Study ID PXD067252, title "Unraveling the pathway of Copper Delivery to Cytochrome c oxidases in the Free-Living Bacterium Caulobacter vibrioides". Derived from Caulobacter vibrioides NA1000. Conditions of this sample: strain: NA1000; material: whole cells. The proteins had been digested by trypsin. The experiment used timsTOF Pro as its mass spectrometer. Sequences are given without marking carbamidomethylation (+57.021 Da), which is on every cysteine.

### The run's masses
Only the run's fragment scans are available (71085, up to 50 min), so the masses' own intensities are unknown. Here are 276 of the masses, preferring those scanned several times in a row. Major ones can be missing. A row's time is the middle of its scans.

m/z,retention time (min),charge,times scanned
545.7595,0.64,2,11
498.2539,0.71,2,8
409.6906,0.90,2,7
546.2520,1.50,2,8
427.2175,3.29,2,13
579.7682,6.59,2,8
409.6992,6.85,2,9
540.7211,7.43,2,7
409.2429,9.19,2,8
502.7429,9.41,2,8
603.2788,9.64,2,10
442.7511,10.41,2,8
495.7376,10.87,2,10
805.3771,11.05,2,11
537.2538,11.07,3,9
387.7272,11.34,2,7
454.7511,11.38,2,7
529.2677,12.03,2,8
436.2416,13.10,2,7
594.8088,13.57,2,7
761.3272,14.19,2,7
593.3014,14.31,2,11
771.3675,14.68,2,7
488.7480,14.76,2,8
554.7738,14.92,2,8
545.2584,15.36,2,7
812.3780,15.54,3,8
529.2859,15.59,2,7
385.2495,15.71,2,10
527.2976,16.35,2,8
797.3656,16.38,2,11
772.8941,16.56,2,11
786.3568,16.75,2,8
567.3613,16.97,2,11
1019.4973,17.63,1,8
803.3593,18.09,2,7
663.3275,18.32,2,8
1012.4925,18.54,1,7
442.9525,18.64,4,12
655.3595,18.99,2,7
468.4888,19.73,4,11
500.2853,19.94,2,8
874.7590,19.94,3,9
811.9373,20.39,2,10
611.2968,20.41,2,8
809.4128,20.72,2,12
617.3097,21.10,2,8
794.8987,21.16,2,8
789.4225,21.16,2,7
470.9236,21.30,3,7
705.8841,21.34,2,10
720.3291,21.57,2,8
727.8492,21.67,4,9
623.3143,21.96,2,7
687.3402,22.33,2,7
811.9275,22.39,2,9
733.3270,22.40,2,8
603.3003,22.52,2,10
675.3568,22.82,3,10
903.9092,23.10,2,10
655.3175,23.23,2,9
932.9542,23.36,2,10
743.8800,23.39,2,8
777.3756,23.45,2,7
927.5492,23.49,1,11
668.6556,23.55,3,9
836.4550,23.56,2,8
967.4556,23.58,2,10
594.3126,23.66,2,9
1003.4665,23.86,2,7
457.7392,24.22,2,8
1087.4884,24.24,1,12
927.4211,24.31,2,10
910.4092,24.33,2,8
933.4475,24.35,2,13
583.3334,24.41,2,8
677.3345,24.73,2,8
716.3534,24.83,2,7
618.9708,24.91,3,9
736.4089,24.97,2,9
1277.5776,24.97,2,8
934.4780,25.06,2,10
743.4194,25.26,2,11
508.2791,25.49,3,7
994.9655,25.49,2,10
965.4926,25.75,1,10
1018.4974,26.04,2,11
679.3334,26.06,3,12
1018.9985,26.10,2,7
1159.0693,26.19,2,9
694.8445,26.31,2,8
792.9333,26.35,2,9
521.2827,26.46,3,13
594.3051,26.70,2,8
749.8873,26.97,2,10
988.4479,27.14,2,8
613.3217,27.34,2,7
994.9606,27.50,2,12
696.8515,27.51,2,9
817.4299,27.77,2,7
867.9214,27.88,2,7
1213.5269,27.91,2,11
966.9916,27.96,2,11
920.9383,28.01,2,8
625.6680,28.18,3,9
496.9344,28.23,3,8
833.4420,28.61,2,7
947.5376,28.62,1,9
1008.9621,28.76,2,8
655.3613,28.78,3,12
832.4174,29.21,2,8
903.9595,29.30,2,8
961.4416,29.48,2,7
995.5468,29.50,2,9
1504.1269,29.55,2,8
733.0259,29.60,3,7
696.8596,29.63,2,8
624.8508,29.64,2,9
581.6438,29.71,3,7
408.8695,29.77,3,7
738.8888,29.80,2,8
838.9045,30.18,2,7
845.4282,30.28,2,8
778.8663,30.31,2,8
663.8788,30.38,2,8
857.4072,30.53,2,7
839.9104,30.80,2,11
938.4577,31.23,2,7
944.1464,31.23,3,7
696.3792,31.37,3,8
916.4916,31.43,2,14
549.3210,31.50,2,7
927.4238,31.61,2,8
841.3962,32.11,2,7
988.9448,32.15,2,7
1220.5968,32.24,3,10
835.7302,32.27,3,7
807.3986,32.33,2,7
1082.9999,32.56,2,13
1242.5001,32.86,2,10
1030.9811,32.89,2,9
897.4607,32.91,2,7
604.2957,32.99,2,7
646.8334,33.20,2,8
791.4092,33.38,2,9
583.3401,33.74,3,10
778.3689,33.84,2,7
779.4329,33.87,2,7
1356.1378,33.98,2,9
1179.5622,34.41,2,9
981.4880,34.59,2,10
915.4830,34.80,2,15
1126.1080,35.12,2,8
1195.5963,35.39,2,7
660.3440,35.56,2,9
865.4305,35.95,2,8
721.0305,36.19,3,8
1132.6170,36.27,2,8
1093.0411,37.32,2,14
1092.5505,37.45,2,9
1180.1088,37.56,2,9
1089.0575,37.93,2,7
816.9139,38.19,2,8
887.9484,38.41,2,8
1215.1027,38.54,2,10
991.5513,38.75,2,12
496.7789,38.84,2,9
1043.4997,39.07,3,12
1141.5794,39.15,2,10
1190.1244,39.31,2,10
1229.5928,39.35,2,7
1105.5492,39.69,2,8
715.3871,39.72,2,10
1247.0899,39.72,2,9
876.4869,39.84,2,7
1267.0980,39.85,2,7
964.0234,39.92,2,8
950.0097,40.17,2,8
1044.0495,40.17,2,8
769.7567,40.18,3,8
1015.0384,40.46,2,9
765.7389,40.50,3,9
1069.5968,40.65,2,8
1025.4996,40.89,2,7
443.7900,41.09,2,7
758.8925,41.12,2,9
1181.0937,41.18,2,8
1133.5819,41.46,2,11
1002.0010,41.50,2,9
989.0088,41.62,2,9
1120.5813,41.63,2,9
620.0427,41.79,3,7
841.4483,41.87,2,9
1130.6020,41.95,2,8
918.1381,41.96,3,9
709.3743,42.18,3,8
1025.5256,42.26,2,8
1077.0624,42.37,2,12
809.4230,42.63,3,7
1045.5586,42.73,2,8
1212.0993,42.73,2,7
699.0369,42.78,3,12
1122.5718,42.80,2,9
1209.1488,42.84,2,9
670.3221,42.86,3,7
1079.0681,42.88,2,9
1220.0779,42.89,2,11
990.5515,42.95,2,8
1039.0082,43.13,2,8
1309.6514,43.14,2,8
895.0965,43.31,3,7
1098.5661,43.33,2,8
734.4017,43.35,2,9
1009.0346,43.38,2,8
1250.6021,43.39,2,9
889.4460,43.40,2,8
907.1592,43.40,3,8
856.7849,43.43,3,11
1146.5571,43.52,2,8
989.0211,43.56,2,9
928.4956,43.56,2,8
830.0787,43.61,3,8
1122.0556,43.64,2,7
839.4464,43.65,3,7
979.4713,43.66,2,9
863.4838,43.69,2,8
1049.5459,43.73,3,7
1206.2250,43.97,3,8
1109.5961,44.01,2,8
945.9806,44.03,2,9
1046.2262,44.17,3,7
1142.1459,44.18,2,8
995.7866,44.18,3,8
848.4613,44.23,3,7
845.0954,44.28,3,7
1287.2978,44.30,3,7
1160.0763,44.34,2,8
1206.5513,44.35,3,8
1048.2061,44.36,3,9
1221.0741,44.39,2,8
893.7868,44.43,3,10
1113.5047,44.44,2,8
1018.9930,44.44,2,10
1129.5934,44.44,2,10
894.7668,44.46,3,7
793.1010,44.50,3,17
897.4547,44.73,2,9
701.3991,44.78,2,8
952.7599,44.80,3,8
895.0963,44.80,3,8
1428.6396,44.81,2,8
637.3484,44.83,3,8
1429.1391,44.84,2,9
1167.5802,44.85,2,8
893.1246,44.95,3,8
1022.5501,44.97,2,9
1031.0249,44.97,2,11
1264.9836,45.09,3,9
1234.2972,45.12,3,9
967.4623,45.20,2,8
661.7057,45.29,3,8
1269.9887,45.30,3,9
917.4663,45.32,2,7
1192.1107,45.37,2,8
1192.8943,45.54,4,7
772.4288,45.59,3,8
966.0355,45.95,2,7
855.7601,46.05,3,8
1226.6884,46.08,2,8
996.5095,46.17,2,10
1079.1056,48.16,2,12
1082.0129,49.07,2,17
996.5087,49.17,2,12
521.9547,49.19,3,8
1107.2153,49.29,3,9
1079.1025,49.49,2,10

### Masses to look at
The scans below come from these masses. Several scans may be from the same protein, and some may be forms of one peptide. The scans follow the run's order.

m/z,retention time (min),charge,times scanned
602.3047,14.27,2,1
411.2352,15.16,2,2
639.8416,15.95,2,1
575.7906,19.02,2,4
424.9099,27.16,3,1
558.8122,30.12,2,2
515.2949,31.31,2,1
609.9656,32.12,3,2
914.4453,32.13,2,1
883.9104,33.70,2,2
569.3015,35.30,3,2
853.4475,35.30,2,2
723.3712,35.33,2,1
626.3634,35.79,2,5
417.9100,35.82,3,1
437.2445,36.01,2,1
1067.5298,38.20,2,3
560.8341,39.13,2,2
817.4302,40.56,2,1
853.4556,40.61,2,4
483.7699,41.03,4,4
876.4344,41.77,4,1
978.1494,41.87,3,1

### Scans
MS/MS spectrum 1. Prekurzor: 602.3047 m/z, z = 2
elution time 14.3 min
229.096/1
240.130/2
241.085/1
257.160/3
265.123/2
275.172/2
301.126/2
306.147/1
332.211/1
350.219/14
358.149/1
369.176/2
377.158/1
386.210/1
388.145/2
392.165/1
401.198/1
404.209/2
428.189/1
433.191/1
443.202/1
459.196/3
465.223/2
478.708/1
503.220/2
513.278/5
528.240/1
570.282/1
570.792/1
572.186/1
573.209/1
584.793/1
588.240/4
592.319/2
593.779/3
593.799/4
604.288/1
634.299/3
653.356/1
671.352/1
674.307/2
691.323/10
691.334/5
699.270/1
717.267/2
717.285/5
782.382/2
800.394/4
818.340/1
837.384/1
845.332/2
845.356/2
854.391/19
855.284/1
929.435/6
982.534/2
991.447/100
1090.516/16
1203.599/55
Peptide matches: {"IVHYGTEEQK": "99%"}
Peak identities: y2 (275.172) | y3 (404.209) | y5 (634.299) | y6 (691.323) | y7 (854.391) | y8 (991.447) | y9 (1090.516) | b3 (350.219) | b4 (513.278) | b6 (671.352) | b7 (800.394) | b8 (929.435) | b8^2 (465.223) | y2-H2O (257.160) | y3-H2O (386.210) | y6-NH3 (674.307) | b3-H2O (332.211) | b7-H2O (782.382) | prec-NH3^2 (593.799) | prec (1203.599) | int(HYG) (358.149) | int(HYGT) (459.196)

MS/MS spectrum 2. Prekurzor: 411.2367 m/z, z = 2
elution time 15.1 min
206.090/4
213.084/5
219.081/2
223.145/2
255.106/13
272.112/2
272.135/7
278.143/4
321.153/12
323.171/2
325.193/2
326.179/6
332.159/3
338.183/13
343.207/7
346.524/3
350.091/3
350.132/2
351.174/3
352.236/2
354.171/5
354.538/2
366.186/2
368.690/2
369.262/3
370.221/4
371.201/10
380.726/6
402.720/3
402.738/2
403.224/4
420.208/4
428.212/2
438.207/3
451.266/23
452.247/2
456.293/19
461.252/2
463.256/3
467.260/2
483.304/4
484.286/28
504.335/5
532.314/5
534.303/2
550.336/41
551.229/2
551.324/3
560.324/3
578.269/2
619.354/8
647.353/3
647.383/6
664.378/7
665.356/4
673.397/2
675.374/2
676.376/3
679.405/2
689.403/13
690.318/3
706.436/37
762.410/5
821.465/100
Peptide matches: {"DRKAFGK": "60%"}
Peak identities: y5 (550.336) | y6 (706.436) | b2 (272.135) | b6^2 (338.183) | y6-NH3 (689.403) | b2-NH3 (255.106) | prec-NH3^2 (402.720) | prec (821.465)

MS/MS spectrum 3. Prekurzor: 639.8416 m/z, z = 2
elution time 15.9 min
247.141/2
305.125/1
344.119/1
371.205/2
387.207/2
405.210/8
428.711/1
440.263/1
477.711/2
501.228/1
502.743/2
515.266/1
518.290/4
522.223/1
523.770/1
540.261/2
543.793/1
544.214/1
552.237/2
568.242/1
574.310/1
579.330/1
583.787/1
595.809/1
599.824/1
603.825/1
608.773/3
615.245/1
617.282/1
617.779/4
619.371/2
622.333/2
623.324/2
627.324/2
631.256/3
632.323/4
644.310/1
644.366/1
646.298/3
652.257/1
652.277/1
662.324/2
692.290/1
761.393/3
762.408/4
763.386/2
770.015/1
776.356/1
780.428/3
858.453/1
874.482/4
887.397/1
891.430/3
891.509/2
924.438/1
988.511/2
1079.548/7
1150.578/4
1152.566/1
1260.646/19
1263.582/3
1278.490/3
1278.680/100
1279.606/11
Peptide matches: {"KAGNQYVINGSK": "99%"}
Peak identities: y4 (405.210) | y5 (518.290) | y7 (780.428) | y10 (1079.548) | y11 (1150.578) | b4 (371.205) | b6 (662.324) | b7 (761.393) | b8 (874.482) | b9 (988.511) | y7-H2O (762.408) | y7-NH3 (763.386) | b6-H2O (644.310) | prec (1278.680)

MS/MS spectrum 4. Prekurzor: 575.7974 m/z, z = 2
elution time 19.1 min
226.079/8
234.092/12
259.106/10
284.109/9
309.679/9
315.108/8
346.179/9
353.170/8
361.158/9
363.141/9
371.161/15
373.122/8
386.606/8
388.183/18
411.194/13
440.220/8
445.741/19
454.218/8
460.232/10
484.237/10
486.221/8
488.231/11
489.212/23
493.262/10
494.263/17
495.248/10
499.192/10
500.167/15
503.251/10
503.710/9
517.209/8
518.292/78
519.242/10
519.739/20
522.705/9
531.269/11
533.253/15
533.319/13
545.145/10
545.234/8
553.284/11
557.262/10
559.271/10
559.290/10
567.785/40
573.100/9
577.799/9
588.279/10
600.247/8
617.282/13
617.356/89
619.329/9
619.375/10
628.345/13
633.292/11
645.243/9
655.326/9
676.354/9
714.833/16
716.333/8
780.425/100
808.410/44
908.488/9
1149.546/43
Relative to scan 3, this peptide measures about 128.09 Da lighter. Recurring here: scan 3's y5 and y7. Shifted by that mass: that scan's b7 to 633.292 (b6 here).
Peptide matches: {"AGNQYVINGSK": "90%"}
Peak identities: y5 (518.292) | y6 (617.356) | y7 (780.425) | y8 (908.488) | b4 (371.161) | b6 (633.292) | y4-NH3 (388.183) | y8-H2O^2 (445.741) | y9-NH3^2 (503.251) | y10-H2O^2 (531.269) | b3-NH3 (226.079) | b5-NH3 (517.209)

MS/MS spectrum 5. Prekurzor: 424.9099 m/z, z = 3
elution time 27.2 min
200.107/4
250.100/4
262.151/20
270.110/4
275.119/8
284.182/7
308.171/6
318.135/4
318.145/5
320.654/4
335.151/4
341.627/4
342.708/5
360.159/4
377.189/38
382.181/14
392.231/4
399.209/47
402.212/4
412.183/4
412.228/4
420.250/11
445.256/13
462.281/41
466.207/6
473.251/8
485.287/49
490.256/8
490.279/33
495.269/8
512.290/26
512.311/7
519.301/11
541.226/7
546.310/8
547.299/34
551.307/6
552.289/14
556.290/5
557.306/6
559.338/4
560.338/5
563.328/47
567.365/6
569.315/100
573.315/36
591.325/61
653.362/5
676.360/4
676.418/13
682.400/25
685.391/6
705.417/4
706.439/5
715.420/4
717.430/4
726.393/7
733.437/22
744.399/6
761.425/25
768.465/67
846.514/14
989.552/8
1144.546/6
Peptide matches: {"RYGLTLGIHSR": "99%"}
Peak identities: y2 (262.151) | y3 (399.209) | y3^2 (200.107) | y4 (512.290) | y5 (569.315) | y6 (682.400) | y7^2 (392.231) | b3 (377.189) | b4 (490.279) | b5 (591.325) | b7 (761.425) | y3-NH3 (382.181) | y4-NH3 (495.269) | y5-H2O (551.307) | y5-NH3 (552.289) | b4-NH3 (473.251) | b5-H2O (573.315) | b7-NH3 (744.399) | a4 (462.281) | a5 (563.328) | a7 (733.437) | int(GIH) (308.171)

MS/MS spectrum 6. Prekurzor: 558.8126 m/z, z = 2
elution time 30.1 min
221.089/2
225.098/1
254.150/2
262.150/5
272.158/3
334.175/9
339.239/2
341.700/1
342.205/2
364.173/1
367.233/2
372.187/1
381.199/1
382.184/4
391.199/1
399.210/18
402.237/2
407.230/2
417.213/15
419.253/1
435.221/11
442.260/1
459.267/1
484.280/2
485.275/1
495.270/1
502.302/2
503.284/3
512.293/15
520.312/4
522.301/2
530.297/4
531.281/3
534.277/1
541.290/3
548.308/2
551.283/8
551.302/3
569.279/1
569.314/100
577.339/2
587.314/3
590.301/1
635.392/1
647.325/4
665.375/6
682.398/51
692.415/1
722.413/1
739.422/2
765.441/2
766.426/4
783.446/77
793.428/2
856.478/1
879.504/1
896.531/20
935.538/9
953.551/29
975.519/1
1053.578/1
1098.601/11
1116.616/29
Compared with scan 5, the neutral mass is about 156.10 Da lighter. Recurring here: that scan's y2, y3, y4, y5 and y6. Moved by the same mass: that scan's b3 to 221.089 (b2 here), b4 to 334.175 (b3 here), b5 to 435.221 (b4 here).
Peptide matches: {"YGLTLGIHSR": "99%"}
Peak identities: y2 (262.150) | y3 (399.210) | y4 (512.293) | y5 (569.314) | y6 (682.398) | y6^2 (341.700) | y7 (783.446) | y8 (896.531) | y9 (953.551) | b2 (221.089) | b3 (334.175) | b4 (435.221) | b5 (548.308) | y3-H2O (381.199) | y3-NH3 (382.184) | y4-NH3 (495.270) | y5-H2O (551.302) | y6-NH3 (665.375) | y7-H2O (765.441) | y7-NH3 (766.426) | y8-NH3 (879.504) | y9-H2O (935.538) | b4-H2O (417.213) | b5-H2O (530.297) | b6-H2O (587.314) | a4 (407.230) | a5 (520.312) | prec (1116.616) | int(HS) (225.098) | int(GLT-H2O) (254.150) | int(GLT) (272.158)

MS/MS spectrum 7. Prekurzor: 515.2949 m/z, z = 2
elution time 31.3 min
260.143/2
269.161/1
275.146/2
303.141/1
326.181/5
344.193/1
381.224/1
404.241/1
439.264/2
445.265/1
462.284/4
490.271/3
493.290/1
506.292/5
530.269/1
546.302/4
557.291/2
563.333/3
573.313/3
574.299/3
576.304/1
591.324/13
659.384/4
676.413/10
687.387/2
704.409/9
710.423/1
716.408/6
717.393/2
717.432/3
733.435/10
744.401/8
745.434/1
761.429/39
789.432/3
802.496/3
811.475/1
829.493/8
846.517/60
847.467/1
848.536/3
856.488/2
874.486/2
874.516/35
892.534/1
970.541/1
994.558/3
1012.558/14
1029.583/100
Compared with scan 5, this peptide measures about 243.13 Da lighter. Recurring here: scan 5's b4, b5 and b7. Moved by the same mass: that scan's y4 to 269.161 (y2 here), y5 to 326.181 (y3 here), y6 to 439.264 (y4 here).
Peptide matches: {"RYGLTLGIH": "99%"}
Peak identities: y2 (269.161) | y3 (326.181) | y4 (439.264) | y7 (710.423) | b4 (490.271) | b5 (591.324) | b6 (704.409) | b7 (761.429) | b7^2 (381.224) | b8 (874.516) | b2-NH3 (303.141) | b5-H2O (573.313) | b5-NH3 (574.299) | b6-NH3 (687.387) | b6-NH3^2 (344.193) | b7-NH3 (744.401) | a4 (462.284) | a5 (563.333) | a6 (676.413) | a7 (733.435) | a8 (846.517) | prec-H2O^2 (506.292) | prec (1029.583)

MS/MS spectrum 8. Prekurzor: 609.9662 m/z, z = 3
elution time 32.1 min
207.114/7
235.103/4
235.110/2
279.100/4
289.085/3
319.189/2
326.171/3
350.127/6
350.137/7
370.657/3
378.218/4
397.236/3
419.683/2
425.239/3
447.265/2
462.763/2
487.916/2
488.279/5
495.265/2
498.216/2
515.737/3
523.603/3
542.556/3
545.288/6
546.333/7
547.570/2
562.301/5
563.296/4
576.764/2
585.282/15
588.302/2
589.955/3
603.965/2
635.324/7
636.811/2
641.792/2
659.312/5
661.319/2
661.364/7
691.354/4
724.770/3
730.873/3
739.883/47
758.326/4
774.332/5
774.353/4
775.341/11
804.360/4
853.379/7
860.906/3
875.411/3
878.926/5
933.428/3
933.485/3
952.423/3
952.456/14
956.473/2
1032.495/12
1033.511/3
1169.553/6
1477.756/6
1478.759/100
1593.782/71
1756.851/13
Peptide matches: {"AYDPLVHVQSDDEIAR": "99%"}
Peak identities: y4 (488.279) | y8 (933.428) | y9 (1032.495) | y10 (1169.553) | y10^2 (585.282) | y12^2 (691.354) | y13 (1478.759) | y13^2 (739.883) | y14 (1593.782) | y15 (1756.851) | y15^2 (878.926) | b2 (235.110) | b3 (350.137) | y10-NH3^2 (576.764) | y13-H2O^2 (730.873) | a2 (207.114) | prec-H2O^3 (603.965) | int(DPL) (326.171) | int(DPLV) (425.239)

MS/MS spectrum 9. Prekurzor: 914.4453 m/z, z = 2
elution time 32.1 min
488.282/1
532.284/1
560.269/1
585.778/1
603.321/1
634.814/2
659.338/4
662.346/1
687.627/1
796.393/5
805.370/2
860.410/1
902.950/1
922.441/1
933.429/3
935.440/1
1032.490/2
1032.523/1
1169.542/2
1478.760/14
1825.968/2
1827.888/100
The same neutral mass as scan 8, in a different charge state and at about the same time. Shared peaks include that scan's y4, y8, y9, y10 and y13.
Peptide matches: {"AYDPLVHVQSDDEIAR": "99%"}
Peak identities: y4 (488.282) | y5 (603.321) | y7 (805.370) | y8 (933.429) | y9 (1032.490) | y10 (1169.542) | y11^2 (634.814) | y13 (1478.760) | b5 (560.269) | b6 (659.338) | b7 (796.393) | prec (1827.888)

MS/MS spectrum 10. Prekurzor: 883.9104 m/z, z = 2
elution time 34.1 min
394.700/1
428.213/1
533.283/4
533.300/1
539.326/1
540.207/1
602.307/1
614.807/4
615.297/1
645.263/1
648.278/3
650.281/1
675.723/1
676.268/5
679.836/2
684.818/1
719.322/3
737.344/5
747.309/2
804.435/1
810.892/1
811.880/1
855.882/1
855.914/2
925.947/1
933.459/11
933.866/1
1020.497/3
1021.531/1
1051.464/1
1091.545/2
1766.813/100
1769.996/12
Peptide matches: {"FFDEHASEATVATWR": "90%"}
Peak identities: y4 (533.283) | y7 (804.435) | y10 (1091.545) | y11^2 (614.807) | b5 (676.268) | b6 (747.309) | a5 (648.278) | prec (1766.813)

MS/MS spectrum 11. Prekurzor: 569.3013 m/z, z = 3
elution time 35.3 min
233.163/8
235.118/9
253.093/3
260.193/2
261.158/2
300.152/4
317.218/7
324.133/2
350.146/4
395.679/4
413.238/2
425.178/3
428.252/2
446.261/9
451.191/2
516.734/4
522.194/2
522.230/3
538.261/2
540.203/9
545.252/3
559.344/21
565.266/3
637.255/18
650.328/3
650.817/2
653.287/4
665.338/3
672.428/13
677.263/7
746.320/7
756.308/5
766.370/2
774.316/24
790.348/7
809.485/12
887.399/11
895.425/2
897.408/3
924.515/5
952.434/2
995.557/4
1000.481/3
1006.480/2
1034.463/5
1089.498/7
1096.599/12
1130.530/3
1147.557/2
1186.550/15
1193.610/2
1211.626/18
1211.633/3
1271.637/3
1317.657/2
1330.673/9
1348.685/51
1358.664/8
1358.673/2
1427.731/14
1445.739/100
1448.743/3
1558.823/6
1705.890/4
Peptide matches: {"FLPHDTADHIIEGLK": "99%"}
Peak identities: y3 (317.218) | y4 (446.261) | y5 (559.344) | y6 (672.428) | y7 (809.485) | y8 (924.515) | y9 (995.557) | y10 (1096.599) | y11 (1211.626) | y12 (1348.685) | y13 (1445.739) | y14 (1558.823) | b2 (261.158) | b8 (897.408) | b9 (1034.463) | b10 (1147.557) | y4-H2O (428.252) | y11-H2O (1193.610) | y12-H2O (1330.673) | y13-H2O (1427.731) | a2 (233.163) | prec (1705.890) | int(PH) (235.118) | int(HD) (253.093) | int(PHD) (350.146) | int(IIEG) (413.238) | int(HDTA) (425.178) | int(PHDT) (451.191) | int(PHDTA) (522.230) | int(PHDTAD) (637.255)

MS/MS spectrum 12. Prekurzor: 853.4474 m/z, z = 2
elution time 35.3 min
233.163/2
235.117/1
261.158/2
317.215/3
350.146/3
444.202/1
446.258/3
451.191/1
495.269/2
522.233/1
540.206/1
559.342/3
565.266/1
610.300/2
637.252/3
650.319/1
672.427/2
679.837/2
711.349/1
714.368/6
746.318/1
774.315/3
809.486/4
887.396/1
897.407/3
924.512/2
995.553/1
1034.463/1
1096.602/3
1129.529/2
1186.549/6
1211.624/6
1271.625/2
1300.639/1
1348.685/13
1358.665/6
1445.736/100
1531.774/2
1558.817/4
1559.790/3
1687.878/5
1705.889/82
Same neutral mass as scan 11, at another charge and at about the same time. Shared peaks include scan 11's y7, y8, y9, y10, y11, y12, y13 and y14.
Peptide matches: {"FLPHDTADHIIEGLK": "99%"}
Peak identities: y3 (317.215) | y4 (446.258) | y5 (559.342) | y6 (672.427) | y7 (809.486) | y8 (924.512) | y9 (995.553) | y10 (1096.602) | y11 (1211.624) | y12 (1348.685) | y13 (1445.736) | y14 (1558.817) | b2 (261.158) | b4 (495.269) | b5 (610.300) | b6 (711.349) | b8 (897.407) | b9 (1034.463) | b14 (1559.790) | y13-H2O^2 (714.368) | b10-H2O (1129.529) | b10-H2O^2 (565.266) | a2 (233.163) | prec (1705.889) | int(PH) (235.117) | int(PHD) (350.146) | int(PHDT) (451.191) | int(PHDTA) (522.233) | int(PHDTAD) (637.252)

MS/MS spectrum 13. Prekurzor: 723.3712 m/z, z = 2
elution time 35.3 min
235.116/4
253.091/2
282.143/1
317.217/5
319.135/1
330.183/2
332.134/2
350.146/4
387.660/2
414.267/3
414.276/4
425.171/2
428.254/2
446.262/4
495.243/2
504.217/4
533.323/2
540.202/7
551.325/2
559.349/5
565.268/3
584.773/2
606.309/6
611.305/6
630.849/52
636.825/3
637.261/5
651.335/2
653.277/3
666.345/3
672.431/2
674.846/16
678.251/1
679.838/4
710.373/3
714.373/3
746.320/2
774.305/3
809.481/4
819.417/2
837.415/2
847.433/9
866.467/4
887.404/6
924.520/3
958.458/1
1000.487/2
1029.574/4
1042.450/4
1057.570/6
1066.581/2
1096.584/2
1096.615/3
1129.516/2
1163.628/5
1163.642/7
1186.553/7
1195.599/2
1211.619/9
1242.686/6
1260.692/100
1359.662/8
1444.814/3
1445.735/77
Compared with scan 12, the neutral mass is about 260.15 Da lighter. The peaks in common include that scan's y3, y4, y5, y6, y7, y8, y10 and y11. Moved by the same mass: that scan's b4 to 235.116 (b2 here), b5 to 350.146 (b3 here), b8 to 637.261 (b6 here), b9 to 774.305 (b7 here).
Peptide matches: {"PHDTADHIIEGLK": "99%"}
Peak identities: y3 (317.217) | y4 (446.262) | y5 (559.349) | y6 (672.431) | y7 (809.481) | y8 (924.520) | y10 (1096.615) | y11 (1211.619) | y11^2 (606.309) | y12^2 (674.846) | b2 (235.116) | b3 (350.146) | b6 (637.261) | b6^2 (319.135) | b7 (774.305) | b7^2 (387.660) | b8 (887.404) | b9 (1000.487) | b10 (1129.516) | b10^2 (565.268) | b11 (1186.553) | y4-H2O (428.254) | y12-NH3^2 (666.345) | b3-H2O (332.134) | b5-H2O (504.217) | b11-H2O^2 (584.773) | a7 (746.320) | prec-H2O^2 (714.373) | prec (1445.735)

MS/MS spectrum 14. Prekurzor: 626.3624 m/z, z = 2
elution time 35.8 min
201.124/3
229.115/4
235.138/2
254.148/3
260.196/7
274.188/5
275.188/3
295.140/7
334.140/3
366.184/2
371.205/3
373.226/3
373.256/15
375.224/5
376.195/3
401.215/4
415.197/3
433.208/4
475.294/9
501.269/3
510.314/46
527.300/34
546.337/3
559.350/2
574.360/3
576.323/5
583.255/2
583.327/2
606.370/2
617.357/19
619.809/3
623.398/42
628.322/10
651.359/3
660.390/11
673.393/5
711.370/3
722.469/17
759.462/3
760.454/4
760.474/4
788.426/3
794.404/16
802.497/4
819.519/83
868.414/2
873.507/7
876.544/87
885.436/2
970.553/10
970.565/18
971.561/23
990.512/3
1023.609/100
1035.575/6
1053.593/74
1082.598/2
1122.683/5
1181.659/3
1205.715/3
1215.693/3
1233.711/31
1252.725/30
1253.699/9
Peptide matches: {"EVFGPVLHVVR": "99%"}
Peak identities: y2 (274.188) | y3 (373.256) | y4 (510.314) | y5 (623.398) | y6 (722.469) | y7 (819.519) | y8 (876.544) | y9 (1023.609) | y10 (1122.683) | b2 (229.115) | b4 (433.208) | y5-NH3 (606.370) | y7-NH3 (802.497) | b4-H2O (415.197) | a2 (201.124) | prec-H2O^2 (617.357) | int(GPV) (254.148) | int(PVLHV) (546.337)

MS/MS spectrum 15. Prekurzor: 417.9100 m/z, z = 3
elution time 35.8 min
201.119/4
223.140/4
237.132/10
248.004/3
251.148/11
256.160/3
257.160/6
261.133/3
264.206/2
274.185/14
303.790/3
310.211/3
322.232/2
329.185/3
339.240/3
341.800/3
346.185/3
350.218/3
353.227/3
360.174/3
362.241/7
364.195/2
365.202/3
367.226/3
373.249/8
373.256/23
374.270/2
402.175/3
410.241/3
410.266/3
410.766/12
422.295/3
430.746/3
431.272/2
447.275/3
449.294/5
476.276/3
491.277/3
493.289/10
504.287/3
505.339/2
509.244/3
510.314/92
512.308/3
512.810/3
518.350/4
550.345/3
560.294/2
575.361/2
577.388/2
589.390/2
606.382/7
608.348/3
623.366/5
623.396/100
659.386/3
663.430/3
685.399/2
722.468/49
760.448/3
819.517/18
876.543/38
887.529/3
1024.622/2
Same neutral mass as scan 14, in a different charge state and at about the same time. The peaks in common include that scan's y2, y3, y4, y5, y6, y7 and y8.
Peptide matches: {"EVFGPVLHVVR": "99%"}
Peak identities: y2 (274.185) | y3 (373.256) | y4 (510.314) | y5 (623.396) | y6 (722.468) | y7 (819.517) | y7^2 (410.266) | y8 (876.543) | y9^2 (512.308) | y2-NH3 (257.160) | y4-NH3 (493.289) | y5-NH3 (606.382) | y6-NH3^2 (353.227) | int(LH) (251.148) | int(PVL) (310.211) | int(VLH) (350.218) | y9^2 isotope (512.810)

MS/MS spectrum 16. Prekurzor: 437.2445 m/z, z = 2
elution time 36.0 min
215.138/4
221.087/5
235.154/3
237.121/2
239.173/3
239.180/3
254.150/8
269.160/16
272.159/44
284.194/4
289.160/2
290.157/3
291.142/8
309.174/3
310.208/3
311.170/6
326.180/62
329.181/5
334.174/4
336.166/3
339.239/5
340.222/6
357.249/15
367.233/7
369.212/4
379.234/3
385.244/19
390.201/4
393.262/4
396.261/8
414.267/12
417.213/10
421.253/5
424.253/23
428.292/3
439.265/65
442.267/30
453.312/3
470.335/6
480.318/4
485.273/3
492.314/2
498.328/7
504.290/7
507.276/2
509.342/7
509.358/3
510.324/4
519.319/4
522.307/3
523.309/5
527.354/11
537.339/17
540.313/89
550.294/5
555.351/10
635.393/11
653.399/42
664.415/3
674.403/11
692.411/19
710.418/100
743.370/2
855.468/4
Compared with scan 7, the neutral mass is about 156.10 Da lighter. Recurring here: that scan's y2, y3, y4 and y7. Moved by the same mass: scan 7's b4 to 334.174 (b3 here).
Peptide matches: {"YGLTLGIH": "99%"}
Peak identities: y2 (269.160) | y3 (326.180) | y4 (439.265) | y5 (540.313) | y6 (653.399) | y7 (710.418) | b3 (334.174) | y4-H2O (421.253) | y5-H2O (522.307) | y7-H2O (692.411) | b4-H2O (417.213) | int(LT) (215.138) | int(GLT-H2O) (254.150) | int(GLT) (272.159) | int(LGI) (284.194) | int(GLTL) (385.244)

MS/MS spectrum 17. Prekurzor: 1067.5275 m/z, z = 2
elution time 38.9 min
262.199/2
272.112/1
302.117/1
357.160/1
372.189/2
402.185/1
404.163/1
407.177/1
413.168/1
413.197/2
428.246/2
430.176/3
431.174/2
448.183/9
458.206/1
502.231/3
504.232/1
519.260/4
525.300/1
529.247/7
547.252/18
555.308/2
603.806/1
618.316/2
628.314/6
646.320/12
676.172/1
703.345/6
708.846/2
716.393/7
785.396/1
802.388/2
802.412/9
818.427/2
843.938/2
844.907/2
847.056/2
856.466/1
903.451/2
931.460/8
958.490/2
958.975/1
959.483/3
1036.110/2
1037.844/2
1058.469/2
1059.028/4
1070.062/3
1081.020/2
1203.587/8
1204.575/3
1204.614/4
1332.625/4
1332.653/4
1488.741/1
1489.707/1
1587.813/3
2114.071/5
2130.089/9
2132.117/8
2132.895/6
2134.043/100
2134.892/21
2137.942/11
Peptide matches: {"SMTGAVVGVQ(+0.98)PFGGEGLSGTGPK": "90%"}
Peak identities: y8 (716.393) | y11 (959.483) | y13 (1203.587) | y14 (1332.653) | y16 (1488.741) | y17 (1587.813) | y18^2 (843.938) | y21^2 (958.490) | b5 (448.183) | b6 (547.252) | b7 (646.320) | b8 (703.345) | b9 (802.412) | b10 (931.460) | y17-H2O^2 (785.396) | b3-H2O (302.117) | b5-H2O (430.176) | b6-H2O (529.247) | b7-H2O (628.314) | a6 (519.260) | prec-NH3^2 (1059.028) | prec (2134.043)

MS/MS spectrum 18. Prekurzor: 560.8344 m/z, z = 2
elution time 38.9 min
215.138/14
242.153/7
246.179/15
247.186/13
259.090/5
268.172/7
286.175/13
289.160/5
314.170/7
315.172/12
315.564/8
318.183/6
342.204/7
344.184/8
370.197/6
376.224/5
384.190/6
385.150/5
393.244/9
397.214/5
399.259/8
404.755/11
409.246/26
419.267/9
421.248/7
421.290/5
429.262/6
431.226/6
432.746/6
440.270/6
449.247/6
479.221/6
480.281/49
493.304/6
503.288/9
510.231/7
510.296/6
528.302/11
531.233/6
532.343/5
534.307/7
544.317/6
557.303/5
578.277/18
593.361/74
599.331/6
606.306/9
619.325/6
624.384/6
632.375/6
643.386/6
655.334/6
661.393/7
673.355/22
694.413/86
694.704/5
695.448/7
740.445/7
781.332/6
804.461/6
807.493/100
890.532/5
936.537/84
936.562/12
Peptide matches: {"ALELTIAYVK": "99%"}
Peak identities: y2 (246.179) | y3 (409.246) | y4 (480.281) | y5 (593.361) | y6 (694.413) | y7 (807.493) | y8 (936.537) | b3 (314.170) | b5 (528.302) | b5-H2O (510.296) | a3 (286.175) | int(LT) (215.138) | int(LTIA) (399.259)

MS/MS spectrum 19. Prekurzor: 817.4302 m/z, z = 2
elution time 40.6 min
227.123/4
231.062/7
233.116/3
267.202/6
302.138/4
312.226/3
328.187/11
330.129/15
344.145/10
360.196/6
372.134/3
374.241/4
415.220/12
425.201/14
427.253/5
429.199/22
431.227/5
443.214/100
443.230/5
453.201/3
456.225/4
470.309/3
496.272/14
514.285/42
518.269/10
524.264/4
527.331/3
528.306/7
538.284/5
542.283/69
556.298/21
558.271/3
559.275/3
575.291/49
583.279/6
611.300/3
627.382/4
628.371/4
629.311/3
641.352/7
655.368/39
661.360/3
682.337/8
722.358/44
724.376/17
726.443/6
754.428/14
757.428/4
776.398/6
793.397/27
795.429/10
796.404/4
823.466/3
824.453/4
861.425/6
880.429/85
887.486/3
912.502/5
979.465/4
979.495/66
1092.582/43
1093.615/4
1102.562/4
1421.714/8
Peptide matches: {"VIDDVIVSAFGSAGQR": "99%"}
Peak identities: y3 (360.196) | y5 (518.269) | y6 (575.291) | y7 (722.358) | y8 (793.397) | y9 (880.429) | y10 (979.495) | y11 (1092.582) | y14 (1421.714) | b3 (328.187) | b4 (443.214) | b5 (542.283) | b6 (655.368) | b7 (754.428) | b9 (912.502) | y11-NH3^2 (538.284) | b4-H2O (425.201) | a4 (415.220) | a5 (514.285) | a7 (726.443) | int(DD) (231.062) | int(VIV) (312.226) | int(DDV) (330.129) | int(IDD) (344.145) | int(DVIV) (427.253)

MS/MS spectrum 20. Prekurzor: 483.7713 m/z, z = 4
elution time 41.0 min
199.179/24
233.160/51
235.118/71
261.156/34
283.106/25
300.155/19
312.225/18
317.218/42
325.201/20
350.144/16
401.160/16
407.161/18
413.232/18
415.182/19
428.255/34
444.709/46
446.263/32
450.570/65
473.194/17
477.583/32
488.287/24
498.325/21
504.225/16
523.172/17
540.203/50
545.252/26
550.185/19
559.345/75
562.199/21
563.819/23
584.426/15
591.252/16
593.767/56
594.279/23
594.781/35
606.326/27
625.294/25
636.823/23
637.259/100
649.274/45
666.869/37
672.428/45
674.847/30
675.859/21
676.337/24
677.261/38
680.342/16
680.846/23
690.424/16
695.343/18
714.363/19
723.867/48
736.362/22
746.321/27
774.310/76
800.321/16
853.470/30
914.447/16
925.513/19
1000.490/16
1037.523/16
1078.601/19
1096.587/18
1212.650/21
Relative to scan 11, this peptide measures about 226.17 Da heavier. The peaks in common include scan 11's y3, y4, y5 and y6.
Peptide matches: {"LLFLPHDTADHIIEGLK": "90%"}
Peak identities: y3 (317.218) | y4 (446.263) | y5 (559.345) | y6 (672.428) | y12^2 (674.847) | y4-H2O (428.255) | y10-H2O (1078.601) | y13-H2O^2 (714.363) | a2 (199.179)

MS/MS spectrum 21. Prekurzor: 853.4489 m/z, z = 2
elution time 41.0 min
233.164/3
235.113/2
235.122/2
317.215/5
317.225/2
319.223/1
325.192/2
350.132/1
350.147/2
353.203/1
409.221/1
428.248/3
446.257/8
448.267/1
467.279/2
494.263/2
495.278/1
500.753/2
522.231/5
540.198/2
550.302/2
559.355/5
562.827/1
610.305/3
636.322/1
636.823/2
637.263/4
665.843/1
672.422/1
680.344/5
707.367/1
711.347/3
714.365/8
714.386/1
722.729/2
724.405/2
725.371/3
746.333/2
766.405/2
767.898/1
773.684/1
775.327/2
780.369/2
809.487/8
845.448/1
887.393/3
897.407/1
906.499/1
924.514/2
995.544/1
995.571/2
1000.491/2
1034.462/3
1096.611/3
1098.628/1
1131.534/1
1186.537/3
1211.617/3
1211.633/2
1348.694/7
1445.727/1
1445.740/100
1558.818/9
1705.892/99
The same neutral mass as scan 11, at another charge, but 6 min later. The peaks in common include scan 11's y7, y8, y9, y10, y11, y12, y13 and y14.
Peptide matches: {"FLPHDTADHIIEGLK": "99%"}
Peak identities: y3 (317.215) | y4 (446.257) | y5 (559.355) | y6 (672.422) | y7 (809.487) | y8 (924.514) | y9 (995.544) | y10 (1096.611) | y11 (1211.633) | y12 (1348.694) | y13 (1445.740) | y14 (1558.818) | b4 (495.278) | b5 (610.305) | b6 (711.347) | b8 (897.407) | b9 (1034.462) | y4-H2O (428.248) | y8-H2O (906.499) | y12-H2O^2 (665.843) | y13-H2O^2 (714.365) | a2 (233.164) | a4 (467.279) | prec (1705.892) | int(PHD) (350.147) | int(PHDTA) (522.231)

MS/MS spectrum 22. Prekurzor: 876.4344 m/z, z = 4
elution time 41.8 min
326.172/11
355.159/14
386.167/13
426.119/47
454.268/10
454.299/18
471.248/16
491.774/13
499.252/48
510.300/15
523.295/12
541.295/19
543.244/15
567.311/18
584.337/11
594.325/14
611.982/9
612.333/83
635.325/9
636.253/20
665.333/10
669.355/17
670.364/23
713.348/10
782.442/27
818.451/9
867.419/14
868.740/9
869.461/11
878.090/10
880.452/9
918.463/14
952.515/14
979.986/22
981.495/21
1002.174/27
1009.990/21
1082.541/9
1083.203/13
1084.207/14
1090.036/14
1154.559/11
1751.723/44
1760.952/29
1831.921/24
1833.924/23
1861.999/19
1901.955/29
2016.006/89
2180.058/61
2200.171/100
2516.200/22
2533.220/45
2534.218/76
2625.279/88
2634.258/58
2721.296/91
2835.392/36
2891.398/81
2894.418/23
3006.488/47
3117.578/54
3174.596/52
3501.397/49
Peptide matches: {"AGEAGLLGLSTPEQYGGAGGDYRHEVVLMEQLGK": "90%"}
Peak identities: y7 (818.451) | y17 (1901.955) | y18^2 (979.986) | y19 (2016.006) | y20^2 (1090.036) | y23 (2533.220) | y24 (2634.258) | y25 (2721.296) | y27 (2891.398) | y28^3 (1002.174) | y29 (3117.578) | y30 (3174.596) | y31^3 (1082.541) | b5 (386.167) | b6 (499.252) | b7 (612.333) | b8 (669.355) | b9 (782.442) | b10 (869.461) | y23-NH3 (2516.200) | b7-H2O (594.325) | b11-H2O (952.515) | a7 (584.337) | int(PEQ) (355.159) | y23 isotope (2534.218)

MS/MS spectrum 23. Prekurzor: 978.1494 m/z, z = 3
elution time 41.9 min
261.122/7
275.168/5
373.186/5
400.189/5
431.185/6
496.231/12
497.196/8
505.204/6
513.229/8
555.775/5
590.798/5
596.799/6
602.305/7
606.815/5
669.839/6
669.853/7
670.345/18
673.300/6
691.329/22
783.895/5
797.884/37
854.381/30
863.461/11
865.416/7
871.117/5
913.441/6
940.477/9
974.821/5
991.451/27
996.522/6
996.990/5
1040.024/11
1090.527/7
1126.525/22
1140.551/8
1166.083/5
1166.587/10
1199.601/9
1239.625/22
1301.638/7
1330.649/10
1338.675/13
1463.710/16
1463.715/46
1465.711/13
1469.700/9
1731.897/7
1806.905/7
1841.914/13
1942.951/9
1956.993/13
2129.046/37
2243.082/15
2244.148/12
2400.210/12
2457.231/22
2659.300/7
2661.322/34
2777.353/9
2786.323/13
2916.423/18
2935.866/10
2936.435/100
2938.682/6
Relative to scan 1, this peptide measures about 1728.83 Da heavier. The peaks in common include scan 1's y2, y6, y7, y8 and y9. Shifted by that mass: that scan's b6 to 2400.210 (b23 here).
Peptide matches: {"GVDGFGASLHNAIVMPYIVHYGTEEQK": "99%"}
Peak identities: y2 (275.168) | y6 (691.329) | y7 (854.381) | y8 (991.451) | y8^2 (496.231) | y9 (1090.527) | y10^2 (602.305) | y12 (1463.715) | y13^2 (797.884) | y15 (1806.905) | y18 (2129.046) | y22 (2457.231) | y24 (2661.322) | b12 (1126.525) | b13 (1239.625) | b14 (1338.675) | b14^2 (669.839) | b15 (1469.700) | b16^2 (783.895) | b17^2 (865.416) | b20^2 (1040.024) | b23 (2400.210) | b26 (2786.323) | b8-H2O (673.300) | b18-NH3^2 (913.441) | int(PY) (261.122)

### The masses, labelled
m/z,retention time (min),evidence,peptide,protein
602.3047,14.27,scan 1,IVHYGTEEQK,Acyl-[acyl-carrier-protein] dehydrogenase MbtN (A0A0H3C2N9)
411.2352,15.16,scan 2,DRKAFGK (uncertain),"Acyl-[acyl-carrier-protein] dehydrogenase MbtN (A0A0H3C2N9), if the peptide is right"
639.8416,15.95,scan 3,KAGNQYVINGSK,Acyl-[acyl-carrier-protein] dehydrogenase MbtN (A0A0H3C2N9)
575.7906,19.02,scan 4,AGNQYVINGSK,Acyl-[acyl-carrier-protein] dehydrogenase MbtN (A0A0H3C2N9)
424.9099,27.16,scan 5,RYGLTLGIHSR,putA
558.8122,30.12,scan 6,YGLTLGIHSR,putA
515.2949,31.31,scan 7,RYGLTLGIH,putA
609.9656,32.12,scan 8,AYDPLVHVQSDDEIAR,Tryptophan halogenase superfamily protein (A0A0H3C7I5)
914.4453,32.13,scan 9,AYDPLVHVQSDDEIAR,Tryptophan halogenase superfamily protein (A0A0H3C7I5)
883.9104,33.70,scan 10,FFDEHASEATVATWR,Acyl-[acyl-carrier-protein] dehydrogenase MbtN (A0A0H3C2N9)
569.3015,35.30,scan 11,FLPHDTADHIIEGLK,putA
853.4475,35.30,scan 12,FLPHDTADHIIEGLK,putA
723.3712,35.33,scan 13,PHDTADHIIEGLK,putA
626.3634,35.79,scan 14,EVFGPVLHVVR,putA
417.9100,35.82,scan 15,EVFGPVLHVVR,putA
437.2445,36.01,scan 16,YGLTLGIH,putA
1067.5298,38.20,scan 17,SMTGAVVGVQ(+0.98)PFGGEGLSGTGPK,putA
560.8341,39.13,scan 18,ALELTIAYVK,Acyl-[acyl-carrier-protein] dehydrogenase MbtN (A0A0H3C2N9)
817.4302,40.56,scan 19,VIDDVIVSAFGSAGQR,putA
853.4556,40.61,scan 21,FLPHDTADHIIEGLK,putA
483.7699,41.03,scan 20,LLFLPHDTADHIIEGLK,putA
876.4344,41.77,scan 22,AGEAGLLGLSTPEQYGGAGGDYRHEVVLMEQLGK,Acyl-[acyl-carrier-protein] dehydrogenase MbtN (A0A0H3C2N9)
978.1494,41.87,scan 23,GVDGFGASLHNAIVMPYIVHYGTEEQK,Acyl-[acyl-carrier-protein] dehydrogenase MbtN (A0A0H3C2N9)

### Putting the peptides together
- Scans 1, 3, 4, 10, 18, 22 and 23: 7 peptides of Acyl-[acyl-carrier-protein] dehydrogenase MbtN (CCNA_00077, A0A0H3C2N9). These scans cover residues 27-41, 54-87, 89-115, 151-162 and 271-280 of its 391 residues. Scan 2 may belong here too.
- Scans 5, 6, 7, 11, 12, 13, 14, 15, 16, 17, 19, 20 and 21: 10 peptides of Bifunctional protein PutA (putA, A0A0H3C5Q1). These scans cover residues 807-822, 828-844, 916-926, 943-953 and 975-997 of its 1029 residues.